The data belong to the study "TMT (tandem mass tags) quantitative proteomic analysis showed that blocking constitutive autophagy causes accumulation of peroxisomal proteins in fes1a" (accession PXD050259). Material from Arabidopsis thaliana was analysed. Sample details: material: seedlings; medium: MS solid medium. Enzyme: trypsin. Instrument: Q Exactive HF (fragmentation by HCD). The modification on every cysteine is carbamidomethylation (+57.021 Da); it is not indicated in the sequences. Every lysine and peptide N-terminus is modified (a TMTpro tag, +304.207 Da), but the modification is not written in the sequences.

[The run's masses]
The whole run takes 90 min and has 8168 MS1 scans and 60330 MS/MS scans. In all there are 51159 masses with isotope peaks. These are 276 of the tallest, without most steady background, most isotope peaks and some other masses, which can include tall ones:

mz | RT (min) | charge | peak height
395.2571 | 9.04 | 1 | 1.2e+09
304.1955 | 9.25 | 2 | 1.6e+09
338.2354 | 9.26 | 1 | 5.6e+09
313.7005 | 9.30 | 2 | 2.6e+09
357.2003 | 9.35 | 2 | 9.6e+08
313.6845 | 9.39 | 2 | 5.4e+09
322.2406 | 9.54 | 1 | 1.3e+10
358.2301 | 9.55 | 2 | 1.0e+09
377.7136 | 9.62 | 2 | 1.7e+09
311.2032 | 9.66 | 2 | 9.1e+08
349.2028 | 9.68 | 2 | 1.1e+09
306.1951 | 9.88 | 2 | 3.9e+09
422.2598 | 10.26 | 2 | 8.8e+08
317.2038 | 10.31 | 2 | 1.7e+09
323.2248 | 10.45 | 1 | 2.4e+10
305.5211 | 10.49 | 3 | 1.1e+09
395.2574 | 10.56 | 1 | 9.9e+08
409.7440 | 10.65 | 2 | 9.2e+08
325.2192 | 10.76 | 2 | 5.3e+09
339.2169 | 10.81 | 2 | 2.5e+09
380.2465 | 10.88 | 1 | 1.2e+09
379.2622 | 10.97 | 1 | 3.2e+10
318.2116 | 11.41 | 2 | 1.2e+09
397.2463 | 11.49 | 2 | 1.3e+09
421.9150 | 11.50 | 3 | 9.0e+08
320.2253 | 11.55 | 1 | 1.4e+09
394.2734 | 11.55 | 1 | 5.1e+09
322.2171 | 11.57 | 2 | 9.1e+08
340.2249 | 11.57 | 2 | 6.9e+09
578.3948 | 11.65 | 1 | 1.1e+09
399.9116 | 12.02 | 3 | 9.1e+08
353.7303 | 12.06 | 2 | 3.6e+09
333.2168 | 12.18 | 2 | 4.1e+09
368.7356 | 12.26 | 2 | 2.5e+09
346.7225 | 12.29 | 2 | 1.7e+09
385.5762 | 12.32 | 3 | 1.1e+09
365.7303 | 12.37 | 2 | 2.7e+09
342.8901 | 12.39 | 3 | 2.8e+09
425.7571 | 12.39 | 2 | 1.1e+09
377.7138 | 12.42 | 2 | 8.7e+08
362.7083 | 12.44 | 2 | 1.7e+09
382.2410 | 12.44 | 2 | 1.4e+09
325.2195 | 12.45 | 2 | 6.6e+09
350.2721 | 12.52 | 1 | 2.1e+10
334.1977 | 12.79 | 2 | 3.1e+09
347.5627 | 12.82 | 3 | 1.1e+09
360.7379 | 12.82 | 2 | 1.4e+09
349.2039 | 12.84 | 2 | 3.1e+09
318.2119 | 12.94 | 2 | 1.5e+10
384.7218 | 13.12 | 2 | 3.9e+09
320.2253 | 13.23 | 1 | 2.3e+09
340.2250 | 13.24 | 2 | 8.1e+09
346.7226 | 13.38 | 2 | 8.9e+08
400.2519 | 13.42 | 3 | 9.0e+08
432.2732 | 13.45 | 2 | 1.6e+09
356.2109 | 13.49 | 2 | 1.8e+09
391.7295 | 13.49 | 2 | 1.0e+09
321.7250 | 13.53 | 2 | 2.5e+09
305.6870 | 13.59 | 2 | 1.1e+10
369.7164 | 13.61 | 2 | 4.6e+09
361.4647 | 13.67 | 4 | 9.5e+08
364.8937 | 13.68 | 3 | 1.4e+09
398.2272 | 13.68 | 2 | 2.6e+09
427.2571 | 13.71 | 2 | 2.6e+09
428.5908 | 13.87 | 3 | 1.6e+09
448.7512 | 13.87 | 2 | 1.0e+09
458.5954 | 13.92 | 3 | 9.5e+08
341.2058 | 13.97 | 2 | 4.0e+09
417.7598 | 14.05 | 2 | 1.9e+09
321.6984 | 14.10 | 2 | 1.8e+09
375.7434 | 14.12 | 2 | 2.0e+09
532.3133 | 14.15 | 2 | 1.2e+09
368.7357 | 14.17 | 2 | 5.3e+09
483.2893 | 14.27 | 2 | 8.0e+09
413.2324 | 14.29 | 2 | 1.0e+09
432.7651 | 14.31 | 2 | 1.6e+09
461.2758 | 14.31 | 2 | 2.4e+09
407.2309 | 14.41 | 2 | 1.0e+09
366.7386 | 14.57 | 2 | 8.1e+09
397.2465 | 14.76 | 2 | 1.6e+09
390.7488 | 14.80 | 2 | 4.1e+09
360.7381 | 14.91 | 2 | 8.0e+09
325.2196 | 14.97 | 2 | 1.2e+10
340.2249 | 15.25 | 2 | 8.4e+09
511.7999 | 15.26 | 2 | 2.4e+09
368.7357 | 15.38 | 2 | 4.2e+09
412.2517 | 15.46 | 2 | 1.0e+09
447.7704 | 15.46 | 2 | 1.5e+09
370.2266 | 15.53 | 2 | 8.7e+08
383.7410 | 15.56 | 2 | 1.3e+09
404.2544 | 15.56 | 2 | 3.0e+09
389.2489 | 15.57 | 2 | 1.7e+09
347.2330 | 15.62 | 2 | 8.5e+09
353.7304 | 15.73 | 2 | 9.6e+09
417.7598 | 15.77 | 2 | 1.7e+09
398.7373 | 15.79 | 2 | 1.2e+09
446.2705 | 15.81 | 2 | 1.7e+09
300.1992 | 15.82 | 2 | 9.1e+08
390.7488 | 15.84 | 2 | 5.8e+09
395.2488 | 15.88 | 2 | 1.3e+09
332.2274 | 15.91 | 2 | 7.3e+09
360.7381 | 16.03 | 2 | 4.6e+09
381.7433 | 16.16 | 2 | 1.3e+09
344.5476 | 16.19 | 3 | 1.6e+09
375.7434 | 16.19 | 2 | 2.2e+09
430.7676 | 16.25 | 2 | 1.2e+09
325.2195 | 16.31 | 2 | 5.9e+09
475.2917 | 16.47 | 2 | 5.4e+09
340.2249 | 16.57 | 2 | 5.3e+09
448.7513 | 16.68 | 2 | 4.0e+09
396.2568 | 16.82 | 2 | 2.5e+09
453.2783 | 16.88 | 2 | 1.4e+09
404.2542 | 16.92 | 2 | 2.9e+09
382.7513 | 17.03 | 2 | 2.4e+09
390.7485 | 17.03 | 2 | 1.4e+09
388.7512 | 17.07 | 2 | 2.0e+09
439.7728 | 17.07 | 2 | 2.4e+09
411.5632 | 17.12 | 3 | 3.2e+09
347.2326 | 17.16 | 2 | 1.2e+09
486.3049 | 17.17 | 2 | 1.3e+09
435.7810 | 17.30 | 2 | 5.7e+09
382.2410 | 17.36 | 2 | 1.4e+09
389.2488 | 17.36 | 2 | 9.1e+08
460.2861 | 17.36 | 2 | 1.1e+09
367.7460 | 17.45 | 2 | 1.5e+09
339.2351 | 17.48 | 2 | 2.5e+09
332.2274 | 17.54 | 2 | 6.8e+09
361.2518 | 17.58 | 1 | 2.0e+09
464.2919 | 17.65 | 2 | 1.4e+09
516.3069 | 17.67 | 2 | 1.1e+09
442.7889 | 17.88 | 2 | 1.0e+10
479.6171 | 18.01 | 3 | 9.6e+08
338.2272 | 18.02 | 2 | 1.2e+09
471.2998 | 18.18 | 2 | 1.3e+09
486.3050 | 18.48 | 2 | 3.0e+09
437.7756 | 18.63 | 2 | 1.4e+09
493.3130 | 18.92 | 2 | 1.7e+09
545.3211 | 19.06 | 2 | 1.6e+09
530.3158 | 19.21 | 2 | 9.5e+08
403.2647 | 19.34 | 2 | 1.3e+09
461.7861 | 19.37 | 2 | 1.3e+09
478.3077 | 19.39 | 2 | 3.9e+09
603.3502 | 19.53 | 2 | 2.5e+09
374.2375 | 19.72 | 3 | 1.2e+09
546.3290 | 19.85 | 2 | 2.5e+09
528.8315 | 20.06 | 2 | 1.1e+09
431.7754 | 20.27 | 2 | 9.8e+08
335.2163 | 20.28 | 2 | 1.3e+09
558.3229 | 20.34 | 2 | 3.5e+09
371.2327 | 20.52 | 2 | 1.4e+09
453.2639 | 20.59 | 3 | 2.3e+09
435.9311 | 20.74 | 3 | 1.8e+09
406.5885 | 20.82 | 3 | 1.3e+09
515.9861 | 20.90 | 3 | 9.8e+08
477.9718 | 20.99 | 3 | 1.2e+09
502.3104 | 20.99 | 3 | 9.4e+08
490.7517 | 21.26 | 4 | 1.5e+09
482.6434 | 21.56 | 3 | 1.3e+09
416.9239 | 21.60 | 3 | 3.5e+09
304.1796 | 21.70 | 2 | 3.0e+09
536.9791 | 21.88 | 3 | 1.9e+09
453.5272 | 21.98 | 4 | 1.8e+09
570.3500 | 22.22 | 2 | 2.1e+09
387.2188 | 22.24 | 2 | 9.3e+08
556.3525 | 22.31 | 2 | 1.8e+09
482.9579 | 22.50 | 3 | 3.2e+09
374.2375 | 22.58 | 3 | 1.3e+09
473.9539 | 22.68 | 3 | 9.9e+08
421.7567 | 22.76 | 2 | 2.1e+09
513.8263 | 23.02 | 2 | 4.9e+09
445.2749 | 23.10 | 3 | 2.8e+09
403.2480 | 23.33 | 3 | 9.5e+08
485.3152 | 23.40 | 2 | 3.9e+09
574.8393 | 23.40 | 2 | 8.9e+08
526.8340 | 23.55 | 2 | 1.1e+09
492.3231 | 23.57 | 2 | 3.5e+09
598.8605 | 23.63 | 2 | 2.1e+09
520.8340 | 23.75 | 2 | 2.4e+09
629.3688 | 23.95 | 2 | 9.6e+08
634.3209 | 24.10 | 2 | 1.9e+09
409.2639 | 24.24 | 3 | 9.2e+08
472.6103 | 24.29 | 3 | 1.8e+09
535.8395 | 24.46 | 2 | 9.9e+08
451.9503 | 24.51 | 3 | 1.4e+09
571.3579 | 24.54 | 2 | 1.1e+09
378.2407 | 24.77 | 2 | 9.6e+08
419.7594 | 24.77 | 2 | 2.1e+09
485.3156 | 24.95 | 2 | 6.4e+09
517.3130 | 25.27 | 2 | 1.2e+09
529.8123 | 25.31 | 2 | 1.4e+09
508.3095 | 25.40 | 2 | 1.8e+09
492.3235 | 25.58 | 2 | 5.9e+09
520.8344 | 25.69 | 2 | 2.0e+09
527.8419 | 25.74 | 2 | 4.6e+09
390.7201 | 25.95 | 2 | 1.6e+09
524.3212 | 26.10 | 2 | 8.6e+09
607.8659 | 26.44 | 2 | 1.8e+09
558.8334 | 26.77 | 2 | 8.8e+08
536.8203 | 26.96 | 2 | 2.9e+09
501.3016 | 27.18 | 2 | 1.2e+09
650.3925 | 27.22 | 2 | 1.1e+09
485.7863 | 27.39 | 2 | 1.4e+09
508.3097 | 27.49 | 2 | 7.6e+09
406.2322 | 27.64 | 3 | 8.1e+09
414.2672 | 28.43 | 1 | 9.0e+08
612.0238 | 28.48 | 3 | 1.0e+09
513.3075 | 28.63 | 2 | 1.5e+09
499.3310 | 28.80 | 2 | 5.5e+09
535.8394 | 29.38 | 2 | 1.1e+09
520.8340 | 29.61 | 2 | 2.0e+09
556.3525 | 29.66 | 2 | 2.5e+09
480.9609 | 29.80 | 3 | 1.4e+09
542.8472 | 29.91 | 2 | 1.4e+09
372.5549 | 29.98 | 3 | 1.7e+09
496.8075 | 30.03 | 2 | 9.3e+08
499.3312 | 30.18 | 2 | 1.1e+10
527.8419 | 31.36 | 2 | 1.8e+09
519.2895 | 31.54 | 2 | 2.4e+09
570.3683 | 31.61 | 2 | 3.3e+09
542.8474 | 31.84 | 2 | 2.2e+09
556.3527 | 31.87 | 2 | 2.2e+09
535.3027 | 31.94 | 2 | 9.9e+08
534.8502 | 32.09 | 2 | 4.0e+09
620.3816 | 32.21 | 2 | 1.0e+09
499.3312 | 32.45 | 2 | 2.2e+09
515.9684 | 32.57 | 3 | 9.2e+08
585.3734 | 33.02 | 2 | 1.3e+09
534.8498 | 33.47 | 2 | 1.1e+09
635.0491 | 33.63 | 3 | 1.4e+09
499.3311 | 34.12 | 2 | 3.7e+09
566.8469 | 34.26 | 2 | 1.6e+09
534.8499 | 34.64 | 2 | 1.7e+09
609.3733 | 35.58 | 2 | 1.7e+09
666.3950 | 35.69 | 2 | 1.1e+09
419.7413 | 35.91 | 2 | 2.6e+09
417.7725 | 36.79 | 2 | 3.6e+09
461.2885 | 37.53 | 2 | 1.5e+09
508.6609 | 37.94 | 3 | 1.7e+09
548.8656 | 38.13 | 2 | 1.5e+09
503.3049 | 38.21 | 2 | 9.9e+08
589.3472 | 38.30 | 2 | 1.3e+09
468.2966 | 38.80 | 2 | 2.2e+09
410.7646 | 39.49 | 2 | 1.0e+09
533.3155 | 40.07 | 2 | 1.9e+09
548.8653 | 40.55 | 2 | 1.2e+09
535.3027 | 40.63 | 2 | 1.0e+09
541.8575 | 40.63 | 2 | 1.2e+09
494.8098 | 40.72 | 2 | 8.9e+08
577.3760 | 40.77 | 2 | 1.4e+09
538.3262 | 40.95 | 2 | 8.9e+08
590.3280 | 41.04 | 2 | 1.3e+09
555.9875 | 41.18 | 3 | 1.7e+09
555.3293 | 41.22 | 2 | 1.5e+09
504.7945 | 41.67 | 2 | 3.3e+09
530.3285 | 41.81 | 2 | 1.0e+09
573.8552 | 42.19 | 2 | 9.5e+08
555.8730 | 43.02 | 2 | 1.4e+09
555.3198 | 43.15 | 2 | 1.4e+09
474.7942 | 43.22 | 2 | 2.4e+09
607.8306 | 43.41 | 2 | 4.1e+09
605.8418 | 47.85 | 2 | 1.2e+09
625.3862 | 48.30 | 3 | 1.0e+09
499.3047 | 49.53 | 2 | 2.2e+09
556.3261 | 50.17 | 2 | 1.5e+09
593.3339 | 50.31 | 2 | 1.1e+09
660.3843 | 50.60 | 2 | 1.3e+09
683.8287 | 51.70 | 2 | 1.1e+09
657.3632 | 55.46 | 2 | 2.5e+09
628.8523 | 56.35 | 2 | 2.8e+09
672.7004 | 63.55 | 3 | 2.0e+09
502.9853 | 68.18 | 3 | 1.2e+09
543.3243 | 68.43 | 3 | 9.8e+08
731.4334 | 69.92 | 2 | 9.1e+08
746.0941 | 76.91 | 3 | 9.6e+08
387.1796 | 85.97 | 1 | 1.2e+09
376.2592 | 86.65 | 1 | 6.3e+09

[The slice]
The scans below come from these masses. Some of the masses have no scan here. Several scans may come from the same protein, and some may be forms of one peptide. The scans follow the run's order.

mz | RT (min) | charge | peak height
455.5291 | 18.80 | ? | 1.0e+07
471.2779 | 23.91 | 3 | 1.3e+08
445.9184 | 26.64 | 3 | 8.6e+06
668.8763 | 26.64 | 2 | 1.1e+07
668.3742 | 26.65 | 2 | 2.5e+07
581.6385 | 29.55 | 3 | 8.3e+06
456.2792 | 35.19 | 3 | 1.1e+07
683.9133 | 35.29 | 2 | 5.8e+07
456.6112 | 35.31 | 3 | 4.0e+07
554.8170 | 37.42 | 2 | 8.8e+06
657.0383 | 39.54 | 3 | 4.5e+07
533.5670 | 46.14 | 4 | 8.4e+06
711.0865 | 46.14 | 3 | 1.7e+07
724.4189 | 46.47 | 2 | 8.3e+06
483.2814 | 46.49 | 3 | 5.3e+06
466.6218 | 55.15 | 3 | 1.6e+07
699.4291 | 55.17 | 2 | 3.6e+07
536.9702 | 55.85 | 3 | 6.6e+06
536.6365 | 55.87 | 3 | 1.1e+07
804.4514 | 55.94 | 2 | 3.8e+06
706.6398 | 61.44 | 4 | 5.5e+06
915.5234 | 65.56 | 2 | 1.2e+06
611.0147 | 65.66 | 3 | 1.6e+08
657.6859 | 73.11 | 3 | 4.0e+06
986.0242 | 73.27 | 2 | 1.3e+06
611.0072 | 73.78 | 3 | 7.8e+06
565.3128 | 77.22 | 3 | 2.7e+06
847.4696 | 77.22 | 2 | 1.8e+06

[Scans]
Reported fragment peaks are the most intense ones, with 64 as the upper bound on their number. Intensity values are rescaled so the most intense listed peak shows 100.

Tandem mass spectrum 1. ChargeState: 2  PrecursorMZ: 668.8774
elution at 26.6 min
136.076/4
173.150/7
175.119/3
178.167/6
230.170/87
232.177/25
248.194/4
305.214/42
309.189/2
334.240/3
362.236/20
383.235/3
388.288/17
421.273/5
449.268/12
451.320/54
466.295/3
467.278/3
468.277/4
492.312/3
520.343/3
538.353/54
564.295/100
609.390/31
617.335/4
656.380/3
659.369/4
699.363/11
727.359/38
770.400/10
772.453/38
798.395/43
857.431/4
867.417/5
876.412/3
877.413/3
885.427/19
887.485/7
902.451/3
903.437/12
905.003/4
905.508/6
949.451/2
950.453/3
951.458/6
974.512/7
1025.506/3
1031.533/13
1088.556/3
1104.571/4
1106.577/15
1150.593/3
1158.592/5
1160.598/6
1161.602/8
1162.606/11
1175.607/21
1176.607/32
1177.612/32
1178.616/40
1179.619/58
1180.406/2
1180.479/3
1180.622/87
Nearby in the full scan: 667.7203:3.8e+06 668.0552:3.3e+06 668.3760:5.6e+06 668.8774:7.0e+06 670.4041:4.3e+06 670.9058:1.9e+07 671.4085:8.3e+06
Candidate peptides:
* GSDYASK with an M+1 precursor	very strong, 99%
Peak identities: y1 at 451.320, y2 at 538.353, y3 at 609.390, y4 at 772.453, y5 at 887.485, y6 at 974.512, b1 at 362.236, b2 at 449.268, b3 at 564.295, b4 at 727.359, b5 at 798.395, b6 at 885.427, y2-H2O at 520.343, b6-H2O at 867.417, a1 at 334.240, a2 at 421.273, a4 at 699.363, a5 at 770.400, a6 at 857.431, precursor-H2O++ at 659.369, immonium Y at 136.076, intact tag at 305.214

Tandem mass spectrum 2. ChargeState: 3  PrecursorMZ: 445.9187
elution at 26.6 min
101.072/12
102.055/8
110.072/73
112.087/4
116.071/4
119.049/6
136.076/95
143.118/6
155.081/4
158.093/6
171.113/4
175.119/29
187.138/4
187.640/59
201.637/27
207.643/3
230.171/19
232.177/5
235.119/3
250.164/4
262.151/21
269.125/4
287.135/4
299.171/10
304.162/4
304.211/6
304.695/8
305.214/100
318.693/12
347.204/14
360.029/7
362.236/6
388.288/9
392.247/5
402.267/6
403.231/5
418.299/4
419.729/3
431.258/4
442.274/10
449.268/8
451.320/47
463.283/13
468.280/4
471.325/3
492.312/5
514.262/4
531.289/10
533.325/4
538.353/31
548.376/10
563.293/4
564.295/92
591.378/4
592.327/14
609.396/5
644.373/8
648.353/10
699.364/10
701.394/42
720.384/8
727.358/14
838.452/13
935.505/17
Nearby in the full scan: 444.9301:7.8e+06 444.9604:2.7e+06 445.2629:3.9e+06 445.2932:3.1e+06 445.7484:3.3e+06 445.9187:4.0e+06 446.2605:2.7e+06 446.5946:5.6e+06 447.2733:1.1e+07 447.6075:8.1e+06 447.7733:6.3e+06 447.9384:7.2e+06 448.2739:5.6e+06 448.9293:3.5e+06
Candidate peptides:
* GSDYASK	very strong, 99%
Peak identities: y1 at 451.320, y2 at 538.353, y3 at 609.396, b1 at 362.236, b2 at 449.268, b3 at 564.295, b4 at 727.358, y3-H2O at 591.378, b2-H2O at 431.258, a4 at 699.364, immonium Y at 136.076, intact tag at 305.214

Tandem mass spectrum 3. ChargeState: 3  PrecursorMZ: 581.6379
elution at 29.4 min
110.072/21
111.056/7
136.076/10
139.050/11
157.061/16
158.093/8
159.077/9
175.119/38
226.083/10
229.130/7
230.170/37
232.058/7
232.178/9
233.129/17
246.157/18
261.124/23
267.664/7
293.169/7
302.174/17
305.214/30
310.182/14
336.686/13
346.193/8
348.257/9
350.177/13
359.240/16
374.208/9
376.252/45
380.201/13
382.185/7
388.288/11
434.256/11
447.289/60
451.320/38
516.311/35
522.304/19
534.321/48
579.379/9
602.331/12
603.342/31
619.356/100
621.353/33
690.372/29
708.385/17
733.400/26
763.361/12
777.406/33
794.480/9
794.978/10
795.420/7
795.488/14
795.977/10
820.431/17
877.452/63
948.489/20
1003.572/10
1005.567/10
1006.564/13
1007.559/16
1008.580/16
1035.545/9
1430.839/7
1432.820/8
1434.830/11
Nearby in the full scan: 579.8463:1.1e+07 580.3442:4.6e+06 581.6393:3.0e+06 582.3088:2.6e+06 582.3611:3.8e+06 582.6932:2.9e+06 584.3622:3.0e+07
Candidate peptides:
* AASSSSAGSNPYIAR	very strong, 99%
Peak identities: y1 at 175.119, y2 at 246.157, y3 at 359.240, y4 at 522.304, y5 at 619.356, y5++ at 310.182, y6 at 733.400, y7 at 820.431, y8 at 877.452, y9 at 948.489, b1 at 376.252, b2 at 447.289, b3 at 534.321, b4 at 621.353, b5 at 708.385, b6 at 795.420, y1-NH3 at 158.093, y2-NH3 at 229.130, y5-NH3 at 602.331, b3-H2O at 516.311, b4-H2O at 603.342, b5-H2O at 690.372, b6-H2O at 777.406, a1 at 348.257, AS internal at 159.077, PY-CO internal at 233.129, PY internal at 261.124, PYI internal at 374.208, immonium Y at 136.076, intact tag at 305.214

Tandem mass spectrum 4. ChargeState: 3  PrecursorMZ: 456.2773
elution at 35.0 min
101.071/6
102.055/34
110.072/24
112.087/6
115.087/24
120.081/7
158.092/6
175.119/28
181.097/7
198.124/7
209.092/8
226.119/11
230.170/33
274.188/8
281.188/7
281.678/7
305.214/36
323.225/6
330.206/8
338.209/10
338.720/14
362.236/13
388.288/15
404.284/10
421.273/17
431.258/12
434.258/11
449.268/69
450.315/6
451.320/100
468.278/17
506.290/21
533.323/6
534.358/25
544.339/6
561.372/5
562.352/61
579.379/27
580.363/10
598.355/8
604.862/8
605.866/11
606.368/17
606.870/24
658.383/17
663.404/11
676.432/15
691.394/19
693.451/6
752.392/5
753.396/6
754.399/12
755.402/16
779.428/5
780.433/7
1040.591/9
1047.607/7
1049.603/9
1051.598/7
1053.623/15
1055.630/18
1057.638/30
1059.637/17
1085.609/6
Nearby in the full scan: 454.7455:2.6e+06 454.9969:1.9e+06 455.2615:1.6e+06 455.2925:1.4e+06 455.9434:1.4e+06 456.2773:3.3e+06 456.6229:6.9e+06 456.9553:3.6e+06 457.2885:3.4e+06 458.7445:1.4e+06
Candidate peptides:
* GSLEPQK	very strong, 98%
Peak identities: y1 at 451.320, y2 at 579.379, y3 at 676.432, y3++ at 338.720, b1 at 362.236, b2 at 449.268, b3 at 562.352, b4 at 691.394, y2-H2O at 561.372, y2-NH3++ at 281.678, y3-NH3++ at 330.206, b2-H2O at 431.258, b3-H2O at 544.339, a2 at 421.273, a3 at 534.358, a4 at 663.404, immonium Q at 101.071, immonium E at 102.055, intact tag at 305.214

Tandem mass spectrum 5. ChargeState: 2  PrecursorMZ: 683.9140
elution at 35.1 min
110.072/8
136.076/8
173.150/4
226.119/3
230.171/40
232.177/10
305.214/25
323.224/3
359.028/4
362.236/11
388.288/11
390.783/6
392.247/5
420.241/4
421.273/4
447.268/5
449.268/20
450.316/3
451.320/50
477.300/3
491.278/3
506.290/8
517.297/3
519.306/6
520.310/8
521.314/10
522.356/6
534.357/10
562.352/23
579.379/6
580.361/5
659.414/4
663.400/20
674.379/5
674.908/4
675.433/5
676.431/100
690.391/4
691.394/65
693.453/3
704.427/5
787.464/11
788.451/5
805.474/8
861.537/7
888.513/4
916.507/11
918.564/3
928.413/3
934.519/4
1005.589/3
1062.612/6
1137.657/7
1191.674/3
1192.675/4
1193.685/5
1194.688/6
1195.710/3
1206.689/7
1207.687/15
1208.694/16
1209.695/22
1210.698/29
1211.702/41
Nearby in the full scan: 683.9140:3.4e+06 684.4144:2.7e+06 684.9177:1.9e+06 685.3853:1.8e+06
Same neutral mass as scan 4, at another charge and at about the same time. Shared peaks include scan 4's b1, b2, b3, b4, y1, y2 and y3.
Candidate peptides:
* GSLEPQK	very strong, 99%
Peak identities: y1 at 451.320, y2 at 579.379, y3 at 676.431, y4 at 805.474, y5 at 918.564, y6 at 1005.589, b1 at 362.236, b2 at 449.268, b3 at 562.352, b4 at 691.394, b5 at 788.451, b6 at 916.507, y4-H2O at 787.464, a2 at 421.273, a3 at 534.357, a4 at 663.400, a6 at 888.513, precursor-H2O++ at 674.908, PQ internal at 226.119, intact tag at 305.214

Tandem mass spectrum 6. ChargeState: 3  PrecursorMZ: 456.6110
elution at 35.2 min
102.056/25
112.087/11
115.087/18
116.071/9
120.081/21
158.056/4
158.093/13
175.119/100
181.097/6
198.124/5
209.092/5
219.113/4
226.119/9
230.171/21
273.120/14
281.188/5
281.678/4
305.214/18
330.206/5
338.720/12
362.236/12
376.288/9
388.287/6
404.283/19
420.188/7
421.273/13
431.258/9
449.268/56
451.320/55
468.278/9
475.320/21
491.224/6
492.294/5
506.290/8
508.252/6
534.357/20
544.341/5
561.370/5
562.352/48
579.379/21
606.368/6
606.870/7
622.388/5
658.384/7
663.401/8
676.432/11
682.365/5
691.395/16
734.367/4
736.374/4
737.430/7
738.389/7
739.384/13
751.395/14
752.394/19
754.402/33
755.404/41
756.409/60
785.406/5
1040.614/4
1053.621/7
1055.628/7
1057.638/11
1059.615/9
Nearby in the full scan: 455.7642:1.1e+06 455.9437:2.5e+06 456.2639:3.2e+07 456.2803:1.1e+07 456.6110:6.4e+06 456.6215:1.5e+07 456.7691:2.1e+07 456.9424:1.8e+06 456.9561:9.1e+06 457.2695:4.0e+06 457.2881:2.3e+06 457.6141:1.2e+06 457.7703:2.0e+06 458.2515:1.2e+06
Candidate peptides:
* GSLEPQK with an M+1 precursor	very strong, 99%
Peak identities: y1 at 451.320, y2 at 579.379, y3 at 676.432, y3++ at 338.720, b1 at 362.236, b2 at 449.268, b3 at 562.352, b4 at 691.395, y2-H2O at 561.370, y2-NH3++ at 281.678, y3-NH3++ at 330.206, b2-H2O at 431.258, b3-H2O at 544.341, a2 at 421.273, a3 at 534.357, a4 at 663.401, immonium E at 102.056, intact tag at 305.214

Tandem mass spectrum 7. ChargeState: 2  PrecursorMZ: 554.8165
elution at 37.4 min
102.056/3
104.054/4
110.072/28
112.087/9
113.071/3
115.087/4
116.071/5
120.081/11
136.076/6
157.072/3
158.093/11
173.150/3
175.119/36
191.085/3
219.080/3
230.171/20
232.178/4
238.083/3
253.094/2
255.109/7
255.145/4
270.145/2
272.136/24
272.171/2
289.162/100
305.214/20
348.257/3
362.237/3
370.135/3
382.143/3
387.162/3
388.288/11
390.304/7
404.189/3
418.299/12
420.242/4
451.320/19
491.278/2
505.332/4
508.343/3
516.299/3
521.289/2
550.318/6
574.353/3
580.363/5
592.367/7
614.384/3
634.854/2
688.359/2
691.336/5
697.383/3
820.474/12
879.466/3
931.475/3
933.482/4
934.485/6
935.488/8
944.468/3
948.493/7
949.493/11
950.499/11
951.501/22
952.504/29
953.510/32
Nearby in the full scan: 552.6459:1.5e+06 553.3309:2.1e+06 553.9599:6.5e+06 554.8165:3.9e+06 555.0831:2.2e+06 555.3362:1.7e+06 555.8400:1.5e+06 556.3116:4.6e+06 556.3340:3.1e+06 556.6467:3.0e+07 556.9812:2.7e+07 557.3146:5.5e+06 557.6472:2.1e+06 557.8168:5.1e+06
Candidate peptides:
* ISSLDNR	strong, 90%
Peak identities: y1 at 175.119, y2 at 289.162, y3 at 404.189, y6 at 691.336, b1 at 418.299, b2 at 505.332, b3 at 592.367, b5 at 820.474, y1-NH3 at 158.093, y2-NH3 at 272.136, y3-NH3 at 387.162, b3-H2O at 574.353, a1 at 390.304, immonium R-NH3 at 112.087, intact tag at 305.214

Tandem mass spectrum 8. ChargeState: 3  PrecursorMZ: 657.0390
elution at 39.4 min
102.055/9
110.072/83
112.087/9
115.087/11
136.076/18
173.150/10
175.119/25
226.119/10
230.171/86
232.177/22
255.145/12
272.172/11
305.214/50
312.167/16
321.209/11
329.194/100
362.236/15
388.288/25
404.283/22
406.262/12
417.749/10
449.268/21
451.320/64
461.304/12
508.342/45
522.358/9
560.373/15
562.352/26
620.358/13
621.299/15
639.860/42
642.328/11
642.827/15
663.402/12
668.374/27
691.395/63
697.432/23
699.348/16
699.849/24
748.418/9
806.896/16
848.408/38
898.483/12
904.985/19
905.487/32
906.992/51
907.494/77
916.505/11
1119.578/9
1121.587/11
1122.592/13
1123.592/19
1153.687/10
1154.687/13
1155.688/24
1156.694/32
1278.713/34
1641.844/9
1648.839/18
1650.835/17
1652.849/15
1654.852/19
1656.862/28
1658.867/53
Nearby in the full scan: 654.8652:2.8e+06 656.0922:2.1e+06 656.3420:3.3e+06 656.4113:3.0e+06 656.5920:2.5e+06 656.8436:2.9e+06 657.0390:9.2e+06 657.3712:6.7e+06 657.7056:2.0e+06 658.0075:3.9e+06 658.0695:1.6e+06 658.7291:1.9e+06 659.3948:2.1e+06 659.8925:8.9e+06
Relative to scan 5, this peptide measures about 602.28 Da heavier. Recurring here: that scan's b1, b2, b3, b4 and b6. Moved by the same mass: scan 5's y3 to 1278.713 (y8 here).
Candidate peptides:
* GSLEPQKYEGPR	very strong, 99%
Peak identities: y1 at 175.119, y2 at 272.172, y3 at 329.194, y5 at 621.299, y8 at 1278.713, y8++ at 639.860, b1 at 362.236, b2 at 449.268, b3 at 562.352, b4 at 691.395, b6 at 916.505, y2-NH3 at 255.145, y3-NH3 at 312.167, a4 at 663.402, immonium E at 102.055, immonium R-NH3 at 112.087, immonium Y at 136.076, intact tag at 305.214

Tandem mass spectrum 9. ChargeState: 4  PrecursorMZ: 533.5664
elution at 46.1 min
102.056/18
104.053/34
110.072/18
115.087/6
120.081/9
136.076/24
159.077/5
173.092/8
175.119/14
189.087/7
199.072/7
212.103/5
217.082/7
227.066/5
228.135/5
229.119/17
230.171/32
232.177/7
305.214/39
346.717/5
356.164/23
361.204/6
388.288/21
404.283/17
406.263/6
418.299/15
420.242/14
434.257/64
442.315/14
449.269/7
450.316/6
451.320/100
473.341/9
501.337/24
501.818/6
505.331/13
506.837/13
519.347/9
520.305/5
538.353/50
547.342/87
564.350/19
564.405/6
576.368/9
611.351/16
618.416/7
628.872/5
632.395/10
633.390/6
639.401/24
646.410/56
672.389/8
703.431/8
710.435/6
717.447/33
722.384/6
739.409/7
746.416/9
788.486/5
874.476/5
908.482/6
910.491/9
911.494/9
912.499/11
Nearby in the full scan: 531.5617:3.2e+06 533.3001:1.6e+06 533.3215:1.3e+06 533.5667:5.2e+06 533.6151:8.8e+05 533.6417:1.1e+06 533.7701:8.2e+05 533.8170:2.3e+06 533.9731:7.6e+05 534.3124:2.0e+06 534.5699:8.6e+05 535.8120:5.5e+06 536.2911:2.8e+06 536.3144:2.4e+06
Candidate peptides:
* ELVAASEDEKK	very strong, 99%
Peak identities: y1 at 451.320, y2++ at 442.315, y3++ at 506.837, y4++ at 564.350, y5++ at 628.872, y6++ at 672.389, b1 at 434.257, b2 at 547.342, b3 at 646.410, b4 at 717.447, b5 at 788.486, a1 at 406.263, a2 at 519.347, a3 at 618.416, AS internal at 159.077, SE-CO internal at 189.087, SE-H2O internal at 199.072, SE internal at 217.082, immonium E at 102.056, intact tag at 305.214

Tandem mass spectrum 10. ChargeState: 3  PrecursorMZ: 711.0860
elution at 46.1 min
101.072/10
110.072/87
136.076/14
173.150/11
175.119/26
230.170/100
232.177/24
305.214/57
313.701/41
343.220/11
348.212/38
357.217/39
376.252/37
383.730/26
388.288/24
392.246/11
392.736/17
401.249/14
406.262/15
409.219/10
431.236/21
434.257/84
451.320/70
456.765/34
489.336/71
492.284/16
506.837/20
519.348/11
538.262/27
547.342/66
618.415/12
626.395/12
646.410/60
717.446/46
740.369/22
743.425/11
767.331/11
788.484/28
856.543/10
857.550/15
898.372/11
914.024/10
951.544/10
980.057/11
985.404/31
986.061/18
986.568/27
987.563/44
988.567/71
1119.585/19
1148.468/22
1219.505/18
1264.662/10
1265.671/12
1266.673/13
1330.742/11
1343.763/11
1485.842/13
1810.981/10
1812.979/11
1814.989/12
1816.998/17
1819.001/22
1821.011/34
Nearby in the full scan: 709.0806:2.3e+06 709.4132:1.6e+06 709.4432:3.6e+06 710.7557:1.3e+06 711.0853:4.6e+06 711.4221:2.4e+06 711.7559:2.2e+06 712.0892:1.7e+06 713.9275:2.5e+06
The same neutral mass as scan 9, in a different charge state and at about the same time. Shared peaks include that scan's b1, b2, b3, b4, b5, y1 and y3++.
Candidate peptides:
* ELVAASEDEKK	very strong, 99%
Peak identities: y1 at 451.320, y3++ at 506.837, y6 at 1343.763, y8 at 1485.842, y8++ at 743.425, b1 at 434.257, b2 at 547.342, b3 at 646.410, b4 at 717.446, b5 at 788.484, b8 at 1119.585, a1 at 406.262, a2 at 519.348, a3 at 618.415, intact tag at 305.214

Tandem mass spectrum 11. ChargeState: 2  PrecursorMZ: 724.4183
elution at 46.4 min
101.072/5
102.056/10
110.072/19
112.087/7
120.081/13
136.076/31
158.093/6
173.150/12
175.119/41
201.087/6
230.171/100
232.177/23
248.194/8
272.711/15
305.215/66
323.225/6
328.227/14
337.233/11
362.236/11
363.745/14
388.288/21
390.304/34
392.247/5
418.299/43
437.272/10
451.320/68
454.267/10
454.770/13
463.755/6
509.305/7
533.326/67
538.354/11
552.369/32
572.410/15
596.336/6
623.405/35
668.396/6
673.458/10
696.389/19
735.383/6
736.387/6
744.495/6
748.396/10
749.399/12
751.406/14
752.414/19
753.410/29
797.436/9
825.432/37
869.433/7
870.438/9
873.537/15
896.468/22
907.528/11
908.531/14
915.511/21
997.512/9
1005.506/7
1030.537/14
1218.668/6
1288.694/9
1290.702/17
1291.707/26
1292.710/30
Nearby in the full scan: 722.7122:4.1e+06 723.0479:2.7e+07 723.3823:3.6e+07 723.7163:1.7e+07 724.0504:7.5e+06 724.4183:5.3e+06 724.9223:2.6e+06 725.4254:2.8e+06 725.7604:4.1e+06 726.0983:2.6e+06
Candidate peptides:
* IDYEATK	very strong, 99%
Peak identities: y1 at 451.320, y2 at 552.369, y3 at 623.405, y5 at 915.511, y6 at 1030.537, b1 at 418.299, b2 at 533.326, b3 at 696.389, b4 at 825.432, b5 at 896.468, b6 at 997.512, a1 at 390.304, a3 at 668.396, a4 at 797.436, immonium E at 102.056, immonium Y at 136.076, intact tag at 305.215

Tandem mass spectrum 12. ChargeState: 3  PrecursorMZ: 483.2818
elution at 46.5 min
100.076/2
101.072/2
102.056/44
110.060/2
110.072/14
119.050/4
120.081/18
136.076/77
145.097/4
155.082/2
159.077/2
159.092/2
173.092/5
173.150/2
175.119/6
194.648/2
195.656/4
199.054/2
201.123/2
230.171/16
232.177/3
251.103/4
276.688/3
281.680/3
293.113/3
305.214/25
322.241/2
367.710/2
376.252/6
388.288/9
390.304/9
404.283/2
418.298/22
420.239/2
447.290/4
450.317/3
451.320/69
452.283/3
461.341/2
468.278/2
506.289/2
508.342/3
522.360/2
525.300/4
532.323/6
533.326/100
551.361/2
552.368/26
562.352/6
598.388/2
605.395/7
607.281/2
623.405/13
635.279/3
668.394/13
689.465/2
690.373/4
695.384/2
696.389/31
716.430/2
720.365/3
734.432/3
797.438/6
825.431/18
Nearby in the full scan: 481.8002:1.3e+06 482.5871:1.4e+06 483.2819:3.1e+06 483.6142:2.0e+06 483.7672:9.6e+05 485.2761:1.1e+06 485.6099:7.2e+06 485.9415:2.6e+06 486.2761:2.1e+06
Same neutral mass as scan 11, at another charge and at about the same time. Recurring here: that scan's b1, b2, b3, b4, y1, y2 and y3.
Candidate peptides:
* IDYEATK	strong, 95%
Peak identities: y1 at 451.320, y2 at 552.368, y2++ at 276.688, y3 at 623.405, b1 at 418.298, b2 at 533.326, b3 at 696.389, b4 at 825.431, y3-H2O at 605.395, y4-H2O at 734.432, a1 at 390.304, a3 at 668.394, a4 at 797.438, AT-CO internal at 145.097, AT-H2O internal at 155.082, AT internal at 173.092, YE internal at 293.113, immonium E at 102.056, immonium Y at 136.076, intact tag at 305.214

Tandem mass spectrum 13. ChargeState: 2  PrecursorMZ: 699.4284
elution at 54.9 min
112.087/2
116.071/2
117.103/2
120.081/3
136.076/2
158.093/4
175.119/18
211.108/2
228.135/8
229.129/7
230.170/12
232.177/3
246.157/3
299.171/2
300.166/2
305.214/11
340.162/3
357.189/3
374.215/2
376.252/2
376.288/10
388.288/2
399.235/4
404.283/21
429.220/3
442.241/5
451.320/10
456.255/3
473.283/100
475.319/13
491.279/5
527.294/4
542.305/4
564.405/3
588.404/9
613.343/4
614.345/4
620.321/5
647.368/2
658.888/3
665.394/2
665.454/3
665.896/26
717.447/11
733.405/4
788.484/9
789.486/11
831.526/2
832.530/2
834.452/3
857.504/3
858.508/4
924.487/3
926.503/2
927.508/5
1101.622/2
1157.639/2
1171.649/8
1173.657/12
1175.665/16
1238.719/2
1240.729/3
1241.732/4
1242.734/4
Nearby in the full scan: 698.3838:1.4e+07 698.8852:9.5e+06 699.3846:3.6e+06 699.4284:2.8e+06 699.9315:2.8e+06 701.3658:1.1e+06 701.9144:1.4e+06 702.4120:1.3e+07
Candidate peptides:
* ADELTLK	strong, 90%
Peak identities: y1 at 451.320, y2 at 564.405, y3 at 665.454, b1 at 376.252, b2 at 491.279, b3 at 620.321, b4 at 733.405, b5 at 834.452, intact tag at 305.214

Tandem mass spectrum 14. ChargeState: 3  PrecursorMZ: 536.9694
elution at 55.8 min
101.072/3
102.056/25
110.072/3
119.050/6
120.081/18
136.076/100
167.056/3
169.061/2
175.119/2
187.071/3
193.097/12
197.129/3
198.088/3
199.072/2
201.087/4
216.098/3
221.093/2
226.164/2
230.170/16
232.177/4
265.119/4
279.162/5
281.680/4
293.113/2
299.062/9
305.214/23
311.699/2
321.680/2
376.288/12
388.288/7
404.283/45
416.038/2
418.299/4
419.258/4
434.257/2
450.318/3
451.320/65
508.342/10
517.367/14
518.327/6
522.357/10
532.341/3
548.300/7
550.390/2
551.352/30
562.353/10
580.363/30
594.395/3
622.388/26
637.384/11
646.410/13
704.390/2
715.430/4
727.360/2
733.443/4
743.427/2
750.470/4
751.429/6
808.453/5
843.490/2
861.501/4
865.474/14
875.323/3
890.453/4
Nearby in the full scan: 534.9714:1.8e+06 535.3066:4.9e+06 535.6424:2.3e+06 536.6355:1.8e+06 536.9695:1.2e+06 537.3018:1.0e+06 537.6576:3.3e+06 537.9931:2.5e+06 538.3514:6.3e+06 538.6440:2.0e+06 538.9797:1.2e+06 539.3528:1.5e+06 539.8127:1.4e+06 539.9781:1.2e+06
Candidate peptides:
* VFAEGGYEK with an M+1 precursor	very strong, 99%
Peak identities: y1 at 451.320, y1++ at 226.164, y2 at 580.363, y3 at 743.427, b1 at 404.283, b2 at 551.352, b3 at 622.388, b4 at 751.429, b5 at 808.453, b6 at 865.474, y2-H2O at 562.353, y2-H2O++ at 281.680, a1 at 376.288, a3 at 594.395, EG-H2O internal at 169.061, EG internal at 187.071, GY-CO internal at 193.097, AE internal at 201.087, GY internal at 221.093, YE-CO internal at 265.119, YE internal at 293.113, immonium E at 102.056, immonium F at 120.081, immonium Y at 136.076, intact tag at 305.214

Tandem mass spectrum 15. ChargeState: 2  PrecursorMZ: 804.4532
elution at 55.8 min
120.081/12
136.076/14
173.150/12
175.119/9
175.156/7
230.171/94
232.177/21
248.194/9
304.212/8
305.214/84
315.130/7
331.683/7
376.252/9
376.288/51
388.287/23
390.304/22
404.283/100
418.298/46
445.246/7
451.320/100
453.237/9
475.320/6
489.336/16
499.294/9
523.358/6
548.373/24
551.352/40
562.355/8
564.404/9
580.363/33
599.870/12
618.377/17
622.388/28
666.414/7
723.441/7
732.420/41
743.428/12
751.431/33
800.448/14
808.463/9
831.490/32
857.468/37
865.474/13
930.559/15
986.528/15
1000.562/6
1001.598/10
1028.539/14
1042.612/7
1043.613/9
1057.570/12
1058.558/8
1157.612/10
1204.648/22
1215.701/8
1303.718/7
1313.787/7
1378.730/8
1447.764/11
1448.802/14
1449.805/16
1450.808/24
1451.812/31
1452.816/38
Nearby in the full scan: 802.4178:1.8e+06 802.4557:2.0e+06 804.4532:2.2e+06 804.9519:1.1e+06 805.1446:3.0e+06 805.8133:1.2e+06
Candidate peptides:
* VFAEGGYEK	very strong, 99%
Peak identities: y1 at 451.320, y2 at 580.363, y3 at 743.428, y4 at 800.448, y5 at 857.468, b1 at 404.283, b2 at 551.352, b3 at 622.388, b4 at 751.431, b6 at 865.474, b7 at 1028.539, y2-H2O at 562.355, a1 at 376.288, a2 at 523.358, a4 at 723.441, AEGG internal at 315.130, immonium F at 120.081, immonium Y at 136.076, intact tag at 305.214
Looks chimeric with: IAENVVAVDGEKEK (3+), giving b2 at 489.336, b3 at 618.377, b4 at 732.420, b5 at 831.490, b6 at 930.559, b7 at 1001.598

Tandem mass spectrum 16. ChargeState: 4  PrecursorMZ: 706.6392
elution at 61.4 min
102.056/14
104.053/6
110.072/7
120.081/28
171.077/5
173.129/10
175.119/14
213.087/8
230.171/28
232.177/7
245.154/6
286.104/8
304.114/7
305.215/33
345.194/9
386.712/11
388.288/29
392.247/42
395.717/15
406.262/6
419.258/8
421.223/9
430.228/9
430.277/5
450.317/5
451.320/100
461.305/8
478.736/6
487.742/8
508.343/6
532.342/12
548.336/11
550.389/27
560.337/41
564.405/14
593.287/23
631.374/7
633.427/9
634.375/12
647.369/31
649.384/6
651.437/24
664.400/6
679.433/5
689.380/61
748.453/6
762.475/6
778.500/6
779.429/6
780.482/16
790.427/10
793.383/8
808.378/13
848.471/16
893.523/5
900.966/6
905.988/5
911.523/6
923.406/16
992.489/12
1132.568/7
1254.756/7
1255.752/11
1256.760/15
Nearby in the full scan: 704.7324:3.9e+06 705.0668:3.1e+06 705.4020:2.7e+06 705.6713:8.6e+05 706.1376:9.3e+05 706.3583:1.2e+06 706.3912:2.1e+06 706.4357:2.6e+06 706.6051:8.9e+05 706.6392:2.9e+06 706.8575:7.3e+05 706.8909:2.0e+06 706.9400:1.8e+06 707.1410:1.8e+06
Candidate peptides:
* SPAETSDASLKDTMETVK with an M+1 precursor	very strong, 99%
Peak identities: y1 at 451.320, y2 at 550.389, y3 at 651.437, y4 at 780.482, y5 at 911.523, b1 at 392.247, b3 at 560.337, b4 at 689.380, b5 at 790.427, b7 at 992.489, b11++ at 848.471, b12++ at 905.988, y3-H2O at 633.427, y4-H2O at 762.475, a2 at 461.305, a3 at 532.342, TSD-H2O internal at 286.104, TSD internal at 304.114, KD internal at 548.336, KDT-H2O internal at 631.374, KDT internal at 649.384, SLKD internal at 748.453, immonium E at 102.056, immonium M at 104.053, intact tag at 305.215

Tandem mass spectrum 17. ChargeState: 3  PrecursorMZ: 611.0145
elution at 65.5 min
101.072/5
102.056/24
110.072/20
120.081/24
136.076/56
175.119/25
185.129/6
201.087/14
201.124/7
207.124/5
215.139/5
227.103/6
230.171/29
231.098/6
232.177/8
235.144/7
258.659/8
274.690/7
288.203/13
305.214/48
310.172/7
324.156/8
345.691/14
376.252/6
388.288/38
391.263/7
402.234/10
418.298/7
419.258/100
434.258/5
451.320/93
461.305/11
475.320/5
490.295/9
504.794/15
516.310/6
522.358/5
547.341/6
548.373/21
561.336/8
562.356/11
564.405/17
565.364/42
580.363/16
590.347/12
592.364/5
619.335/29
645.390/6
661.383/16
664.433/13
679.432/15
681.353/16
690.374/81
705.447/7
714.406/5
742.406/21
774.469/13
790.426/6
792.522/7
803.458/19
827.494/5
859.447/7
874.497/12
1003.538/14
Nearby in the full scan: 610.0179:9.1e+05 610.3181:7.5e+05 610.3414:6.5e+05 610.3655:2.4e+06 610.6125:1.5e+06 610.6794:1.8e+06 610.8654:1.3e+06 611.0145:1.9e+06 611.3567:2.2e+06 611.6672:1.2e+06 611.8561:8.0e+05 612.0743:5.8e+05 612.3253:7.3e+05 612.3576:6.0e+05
Candidate peptides:
* NAEALAEYVNK with an M+1 precursor	very strong, 99%
Peak identities: y1 at 451.320, y2 at 565.364, y3 at 664.433, y4 at 827.494, b1 at 419.258, b2 at 490.295, b3 at 619.335, b4 at 690.374, b5 at 803.458, b6 at 874.497, b7 at 1003.538, a1 at 391.263, AL internal at 185.129, AE internal at 201.087, immonium E at 102.056, immonium Y at 136.076, intact tag at 305.214

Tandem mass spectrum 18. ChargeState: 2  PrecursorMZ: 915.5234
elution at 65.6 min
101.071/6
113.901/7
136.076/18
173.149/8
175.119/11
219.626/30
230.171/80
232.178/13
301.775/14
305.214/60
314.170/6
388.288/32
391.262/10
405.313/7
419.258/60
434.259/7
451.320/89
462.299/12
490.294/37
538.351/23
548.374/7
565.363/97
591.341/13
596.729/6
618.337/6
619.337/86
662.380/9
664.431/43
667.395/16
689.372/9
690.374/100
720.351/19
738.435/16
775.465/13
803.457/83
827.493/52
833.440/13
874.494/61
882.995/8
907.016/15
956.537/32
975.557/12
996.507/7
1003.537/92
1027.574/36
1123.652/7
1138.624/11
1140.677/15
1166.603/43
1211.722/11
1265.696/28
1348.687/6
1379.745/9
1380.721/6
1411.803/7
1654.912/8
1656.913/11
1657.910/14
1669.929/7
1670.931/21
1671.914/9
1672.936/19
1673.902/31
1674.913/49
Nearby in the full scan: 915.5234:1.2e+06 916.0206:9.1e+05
Candidate peptides:
* NAEALAEYVNK	strong, 90%
Peak identities: y1 at 451.320, y2 at 565.363, y3 at 664.431, y4 at 827.493, y5 at 956.537, y6 at 1027.574, b1 at 419.258, b2 at 490.294, b3 at 619.337, b4 at 690.374, b5 at 803.457, b6 at 874.494, b7 at 1003.537, b8 at 1166.603, a1 at 391.262, a2 at 462.299, a3 at 591.341, a4 at 662.380, a5 at 775.465, EAL internal at 314.170, immonium Y at 136.076, intact tag at 305.214

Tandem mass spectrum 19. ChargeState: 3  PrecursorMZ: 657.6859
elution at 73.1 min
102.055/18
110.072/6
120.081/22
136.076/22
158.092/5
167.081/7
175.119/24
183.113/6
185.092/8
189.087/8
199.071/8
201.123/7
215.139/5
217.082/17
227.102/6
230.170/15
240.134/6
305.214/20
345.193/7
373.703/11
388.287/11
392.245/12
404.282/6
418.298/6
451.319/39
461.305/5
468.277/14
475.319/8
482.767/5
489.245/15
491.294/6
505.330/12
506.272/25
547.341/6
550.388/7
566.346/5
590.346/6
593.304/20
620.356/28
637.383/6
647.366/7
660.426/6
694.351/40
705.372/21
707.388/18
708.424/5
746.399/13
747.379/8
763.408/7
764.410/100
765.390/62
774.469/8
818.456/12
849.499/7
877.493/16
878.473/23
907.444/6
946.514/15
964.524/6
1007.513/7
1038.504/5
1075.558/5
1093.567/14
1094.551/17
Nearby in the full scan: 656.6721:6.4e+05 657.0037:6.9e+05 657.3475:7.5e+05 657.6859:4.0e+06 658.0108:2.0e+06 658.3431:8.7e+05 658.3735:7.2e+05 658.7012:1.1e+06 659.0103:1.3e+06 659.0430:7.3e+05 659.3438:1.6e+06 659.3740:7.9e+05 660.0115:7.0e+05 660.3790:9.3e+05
Candidate peptides:
* SLDSGISEIATSPSFR	very strong, 99%
Peak identities: y1 at 175.119, y4 at 506.272, y5 at 593.304, y6 at 694.351, y7 at 765.390, y8 at 878.473, y9 at 1007.513, y10 at 1094.551, b1 at 392.245, b2 at 505.330, b3 at 620.356, b4 at 707.388, b5 at 764.410, b6 at 877.493, b7 at 964.524, b8 at 1093.567, y1-NH3 at 158.092, y4-NH3 at 489.245, y7-H2O at 747.379, b5-H2O at 746.399, b7-H2O at 946.514, b8-H2O at 1075.558, a6 at 849.499, SP-H2O internal at 167.081, IS-H2O internal at 183.113, SP internal at 185.092, TS internal at 189.087, SE-H2O internal at 199.071, IS internal at 201.123, SE internal at 217.082, immonium E at 102.055, immonium F at 120.081, intact tag at 305.214

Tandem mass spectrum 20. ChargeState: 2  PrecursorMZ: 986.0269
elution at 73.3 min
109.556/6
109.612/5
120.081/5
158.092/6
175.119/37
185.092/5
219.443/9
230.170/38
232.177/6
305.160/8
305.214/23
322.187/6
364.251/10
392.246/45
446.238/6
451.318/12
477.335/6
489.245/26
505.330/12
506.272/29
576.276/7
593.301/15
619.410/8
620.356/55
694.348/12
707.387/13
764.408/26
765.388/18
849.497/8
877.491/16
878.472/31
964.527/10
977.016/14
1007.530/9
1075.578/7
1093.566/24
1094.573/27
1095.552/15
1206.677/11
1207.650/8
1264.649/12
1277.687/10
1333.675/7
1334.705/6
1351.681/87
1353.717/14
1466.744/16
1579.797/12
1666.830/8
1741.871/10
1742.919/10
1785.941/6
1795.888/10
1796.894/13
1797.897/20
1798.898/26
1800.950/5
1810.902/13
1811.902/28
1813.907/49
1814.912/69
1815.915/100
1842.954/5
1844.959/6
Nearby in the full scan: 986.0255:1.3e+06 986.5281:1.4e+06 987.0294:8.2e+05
The same neutral mass as scan 19, at another charge and at about the same time. Recurring here: scan 19's b7, b8, y1, y4, y5, y6, y7 and y8.
Candidate peptides:
* SLDSGISEIATSPSFR	very strong, 99%
Peak identities: y1 at 175.119, y2 at 322.187, y4 at 506.272, y5 at 593.301, y6 at 694.348, y7 at 765.388, y8 at 878.472, y12 at 1264.649, y13 at 1351.681, y15 at 1579.797, b1 at 392.246, b2 at 505.330, b3 at 620.356, b4 at 707.387, b5 at 764.408, b6 at 877.491, b7 at 964.527, b8 at 1093.566, b10 at 1277.687, y1-NH3 at 158.092, y2-NH3 at 305.160, y4-NH3 at 489.245, y5-NH3 at 576.276, y13-H2O at 1333.675, a1 at 364.251, a2 at 477.335, a6 at 849.497, precursor-H2O++ at 977.016, SP internal at 185.092, immonium F at 120.081, intact tag at 305.214, b8 13C at 1094.573

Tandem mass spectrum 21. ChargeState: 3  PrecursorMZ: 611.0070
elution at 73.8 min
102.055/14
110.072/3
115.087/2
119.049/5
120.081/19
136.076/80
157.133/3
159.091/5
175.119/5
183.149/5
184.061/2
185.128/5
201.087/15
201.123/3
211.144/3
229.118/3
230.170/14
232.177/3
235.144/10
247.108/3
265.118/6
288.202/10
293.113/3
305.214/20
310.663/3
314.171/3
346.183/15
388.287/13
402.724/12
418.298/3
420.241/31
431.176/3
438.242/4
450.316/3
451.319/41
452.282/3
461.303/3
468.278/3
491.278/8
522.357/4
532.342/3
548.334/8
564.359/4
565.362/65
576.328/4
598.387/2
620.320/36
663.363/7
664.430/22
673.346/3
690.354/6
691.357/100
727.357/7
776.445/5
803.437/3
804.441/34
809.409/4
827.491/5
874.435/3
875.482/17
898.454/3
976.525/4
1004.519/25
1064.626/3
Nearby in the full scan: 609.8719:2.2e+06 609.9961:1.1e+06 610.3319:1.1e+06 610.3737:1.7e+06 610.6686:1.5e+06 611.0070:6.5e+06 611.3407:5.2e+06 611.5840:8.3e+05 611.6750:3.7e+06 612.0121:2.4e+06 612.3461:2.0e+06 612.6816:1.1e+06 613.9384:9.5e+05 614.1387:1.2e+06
Compared with scan 18, this peptide measures about 0.97 Da heavier. Shared peaks include scan 18's y1, y2, y3 and y4. Shifted by that mass: that scan's b4 to 691.357, b5 to 804.441, b7 to 1004.519.
Candidate peptides:
* N[Deamidated]AEALAEYVNK	very strong, 99%
Peak identities: y1 at 451.319, y2 at 565.362, y3 at 664.430, y4 at 827.491, b1 at 420.241, b2 at 491.278, b3 at 620.320, b4 at 691.357, b5 at 804.441, b6 at 875.482, b7 at 1004.519, y2-NH3 at 548.334, b4-H2O at 673.346, a4 at 663.363, a5 at 776.445, a7 at 976.525, AL-CO internal at 157.133, AL internal at 185.128, AE internal at 201.087, EY-CO internal at 265.118, EY internal at 293.113, EAL internal at 314.171, immonium E at 102.055, immonium Y at 136.076, intact tag at 305.214

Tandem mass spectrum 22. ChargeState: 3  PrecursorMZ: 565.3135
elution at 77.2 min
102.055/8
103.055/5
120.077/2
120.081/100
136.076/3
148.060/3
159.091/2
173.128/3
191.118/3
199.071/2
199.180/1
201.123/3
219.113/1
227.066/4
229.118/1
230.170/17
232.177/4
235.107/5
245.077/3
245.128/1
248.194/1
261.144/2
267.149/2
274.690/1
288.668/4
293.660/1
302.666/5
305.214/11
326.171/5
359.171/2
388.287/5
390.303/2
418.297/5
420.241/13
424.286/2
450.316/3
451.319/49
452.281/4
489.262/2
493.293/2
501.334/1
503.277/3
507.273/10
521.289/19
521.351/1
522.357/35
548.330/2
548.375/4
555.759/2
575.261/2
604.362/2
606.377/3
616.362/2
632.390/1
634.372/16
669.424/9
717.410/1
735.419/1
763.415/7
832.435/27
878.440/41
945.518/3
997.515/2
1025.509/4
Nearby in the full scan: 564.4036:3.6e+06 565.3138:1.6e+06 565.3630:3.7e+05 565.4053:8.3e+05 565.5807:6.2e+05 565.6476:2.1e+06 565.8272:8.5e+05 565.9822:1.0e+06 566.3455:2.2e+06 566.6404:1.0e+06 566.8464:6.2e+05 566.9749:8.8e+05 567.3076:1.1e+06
Candidate peptides:
* DTLEDFFAK	very strong, 99%
Peak identities: y1 at 451.319, y2 at 522.357, y3 at 669.424, b1 at 420.241, b2 at 521.289, b3 at 634.372, b4 at 763.415, b5 at 878.440, b6 at 1025.509, b2-H2O at 503.277, b3-H2O at 616.362, a2 at 493.293, a3 at 606.377, a4 at 735.419, a6 at 997.515, FA-CO internal at 191.118, FA internal at 219.113, ED-H2O internal at 227.066, ED internal at 245.077, immonium E at 102.055, immonium F at 120.081, intact tag at 305.214

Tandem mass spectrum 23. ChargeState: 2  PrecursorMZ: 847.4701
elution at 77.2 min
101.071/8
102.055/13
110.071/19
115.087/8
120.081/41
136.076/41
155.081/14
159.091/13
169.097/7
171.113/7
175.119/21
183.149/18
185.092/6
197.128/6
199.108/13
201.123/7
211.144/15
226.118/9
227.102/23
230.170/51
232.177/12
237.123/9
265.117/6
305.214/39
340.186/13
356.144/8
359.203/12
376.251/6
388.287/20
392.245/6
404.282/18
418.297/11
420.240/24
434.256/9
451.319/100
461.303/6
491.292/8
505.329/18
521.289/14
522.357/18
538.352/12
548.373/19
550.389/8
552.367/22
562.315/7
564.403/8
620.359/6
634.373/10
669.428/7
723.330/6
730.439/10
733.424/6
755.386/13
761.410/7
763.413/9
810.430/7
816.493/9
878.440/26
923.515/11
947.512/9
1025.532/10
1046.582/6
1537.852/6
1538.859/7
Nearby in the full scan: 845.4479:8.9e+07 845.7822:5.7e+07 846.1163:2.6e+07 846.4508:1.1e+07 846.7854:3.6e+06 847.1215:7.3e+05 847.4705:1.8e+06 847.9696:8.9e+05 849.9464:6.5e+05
Same neutral mass as scan 22, in a different charge state and at about the same time. Recurring here: scan 22's b1, b2, b3, b4, b5, y1, y2 and y3.
Candidate peptides:
* DTLEDFFAK	very strong, 99%
Peak identities: y1 at 451.319, y2 at 522.357, y3 at 669.428, y4 at 816.493, b1 at 420.240, b2 at 521.289, b3 at 634.373, b4 at 763.413, b5 at 878.440, y2-NH3 at 505.329, a1 at 392.245, immonium E at 102.055, immonium F at 120.081, intact tag at 305.214

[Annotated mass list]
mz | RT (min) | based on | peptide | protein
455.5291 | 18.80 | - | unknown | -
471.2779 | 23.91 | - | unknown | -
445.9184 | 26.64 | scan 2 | GSDYASK | PDIL2-1
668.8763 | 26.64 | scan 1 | GSDYASK with an M+1 precursor | PDIL2-1
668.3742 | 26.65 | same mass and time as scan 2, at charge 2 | GSDYASK | PDIL2-1
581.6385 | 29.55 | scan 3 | AASSSSAGSNPYIAR | GEM
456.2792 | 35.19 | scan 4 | GSLEPQK | PDIL2-1
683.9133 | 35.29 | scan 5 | GSLEPQK | PDIL2-1
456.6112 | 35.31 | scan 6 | GSLEPQK with an M+1 precursor | PDIL2-1
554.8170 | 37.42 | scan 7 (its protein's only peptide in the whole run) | ISSLDNR | NUP205 (rests on one peptide)
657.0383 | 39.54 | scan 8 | GSLEPQKYEGPR | PDIL2-1
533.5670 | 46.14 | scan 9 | ELVAASEDEKK | PDIL2-1
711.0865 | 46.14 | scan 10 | ELVAASEDEKK | PDIL2-1
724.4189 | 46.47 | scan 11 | IDYEATK | DVR
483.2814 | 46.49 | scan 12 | IDYEATK | DVR
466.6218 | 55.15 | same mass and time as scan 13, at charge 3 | ADELTLK | PDIL2-1
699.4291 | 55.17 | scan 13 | ADELTLK | PDIL2-1
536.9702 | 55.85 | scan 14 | VFAEGGYEK with an M+1 precursor | GEM
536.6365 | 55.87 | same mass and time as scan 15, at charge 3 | VFAEGGYEK | GEM
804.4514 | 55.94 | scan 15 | VFAEGGYEK | GEM
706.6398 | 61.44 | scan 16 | SPAETSDASLKDTMETVK with an M+1 precursor | GEM
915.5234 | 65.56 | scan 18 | NAEALAEYVNK | PDIL2-1
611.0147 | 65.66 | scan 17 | NAEALAEYVNK with an M+1 precursor | PDIL2-1
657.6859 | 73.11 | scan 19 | SLDSGISEIATSPSFR | DVR
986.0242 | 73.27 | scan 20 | SLDSGISEIATSPSFR | DVR
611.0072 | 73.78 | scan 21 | N[Deamidated]AEALAEYVNK | PDIL2-1
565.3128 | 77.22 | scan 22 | DTLEDFFAK | DVR
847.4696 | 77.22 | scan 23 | DTLEDFFAK | DVR

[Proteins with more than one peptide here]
- Scans 1, 2, 4, 5, 6, 8, 9, 10, 13, 17, 18 and 21: 6 peptides of Protein disulfide-isomerase like 2-1 (PDIL2-1, O22263). These scans cover residues 106-128, 275-285, 320-326 and 344-350 of its 361 residues.
- Scans 3, 14, 15 and 16: 3 peptides of GLABRA2 expression modulator (GEM, Q8S8F8). These scans cover residues 87-119 and 167-175 of its 299 residues.
- Scans 11, 12, 19, 20, 22 and 23: 3 peptides of Divinyl chlorophyllide a 8-vinyl-reductase, chloroplastic (DVR, Q1H537). These scans cover residues 62-77, 180-186 and 393-401 of its 417 residues.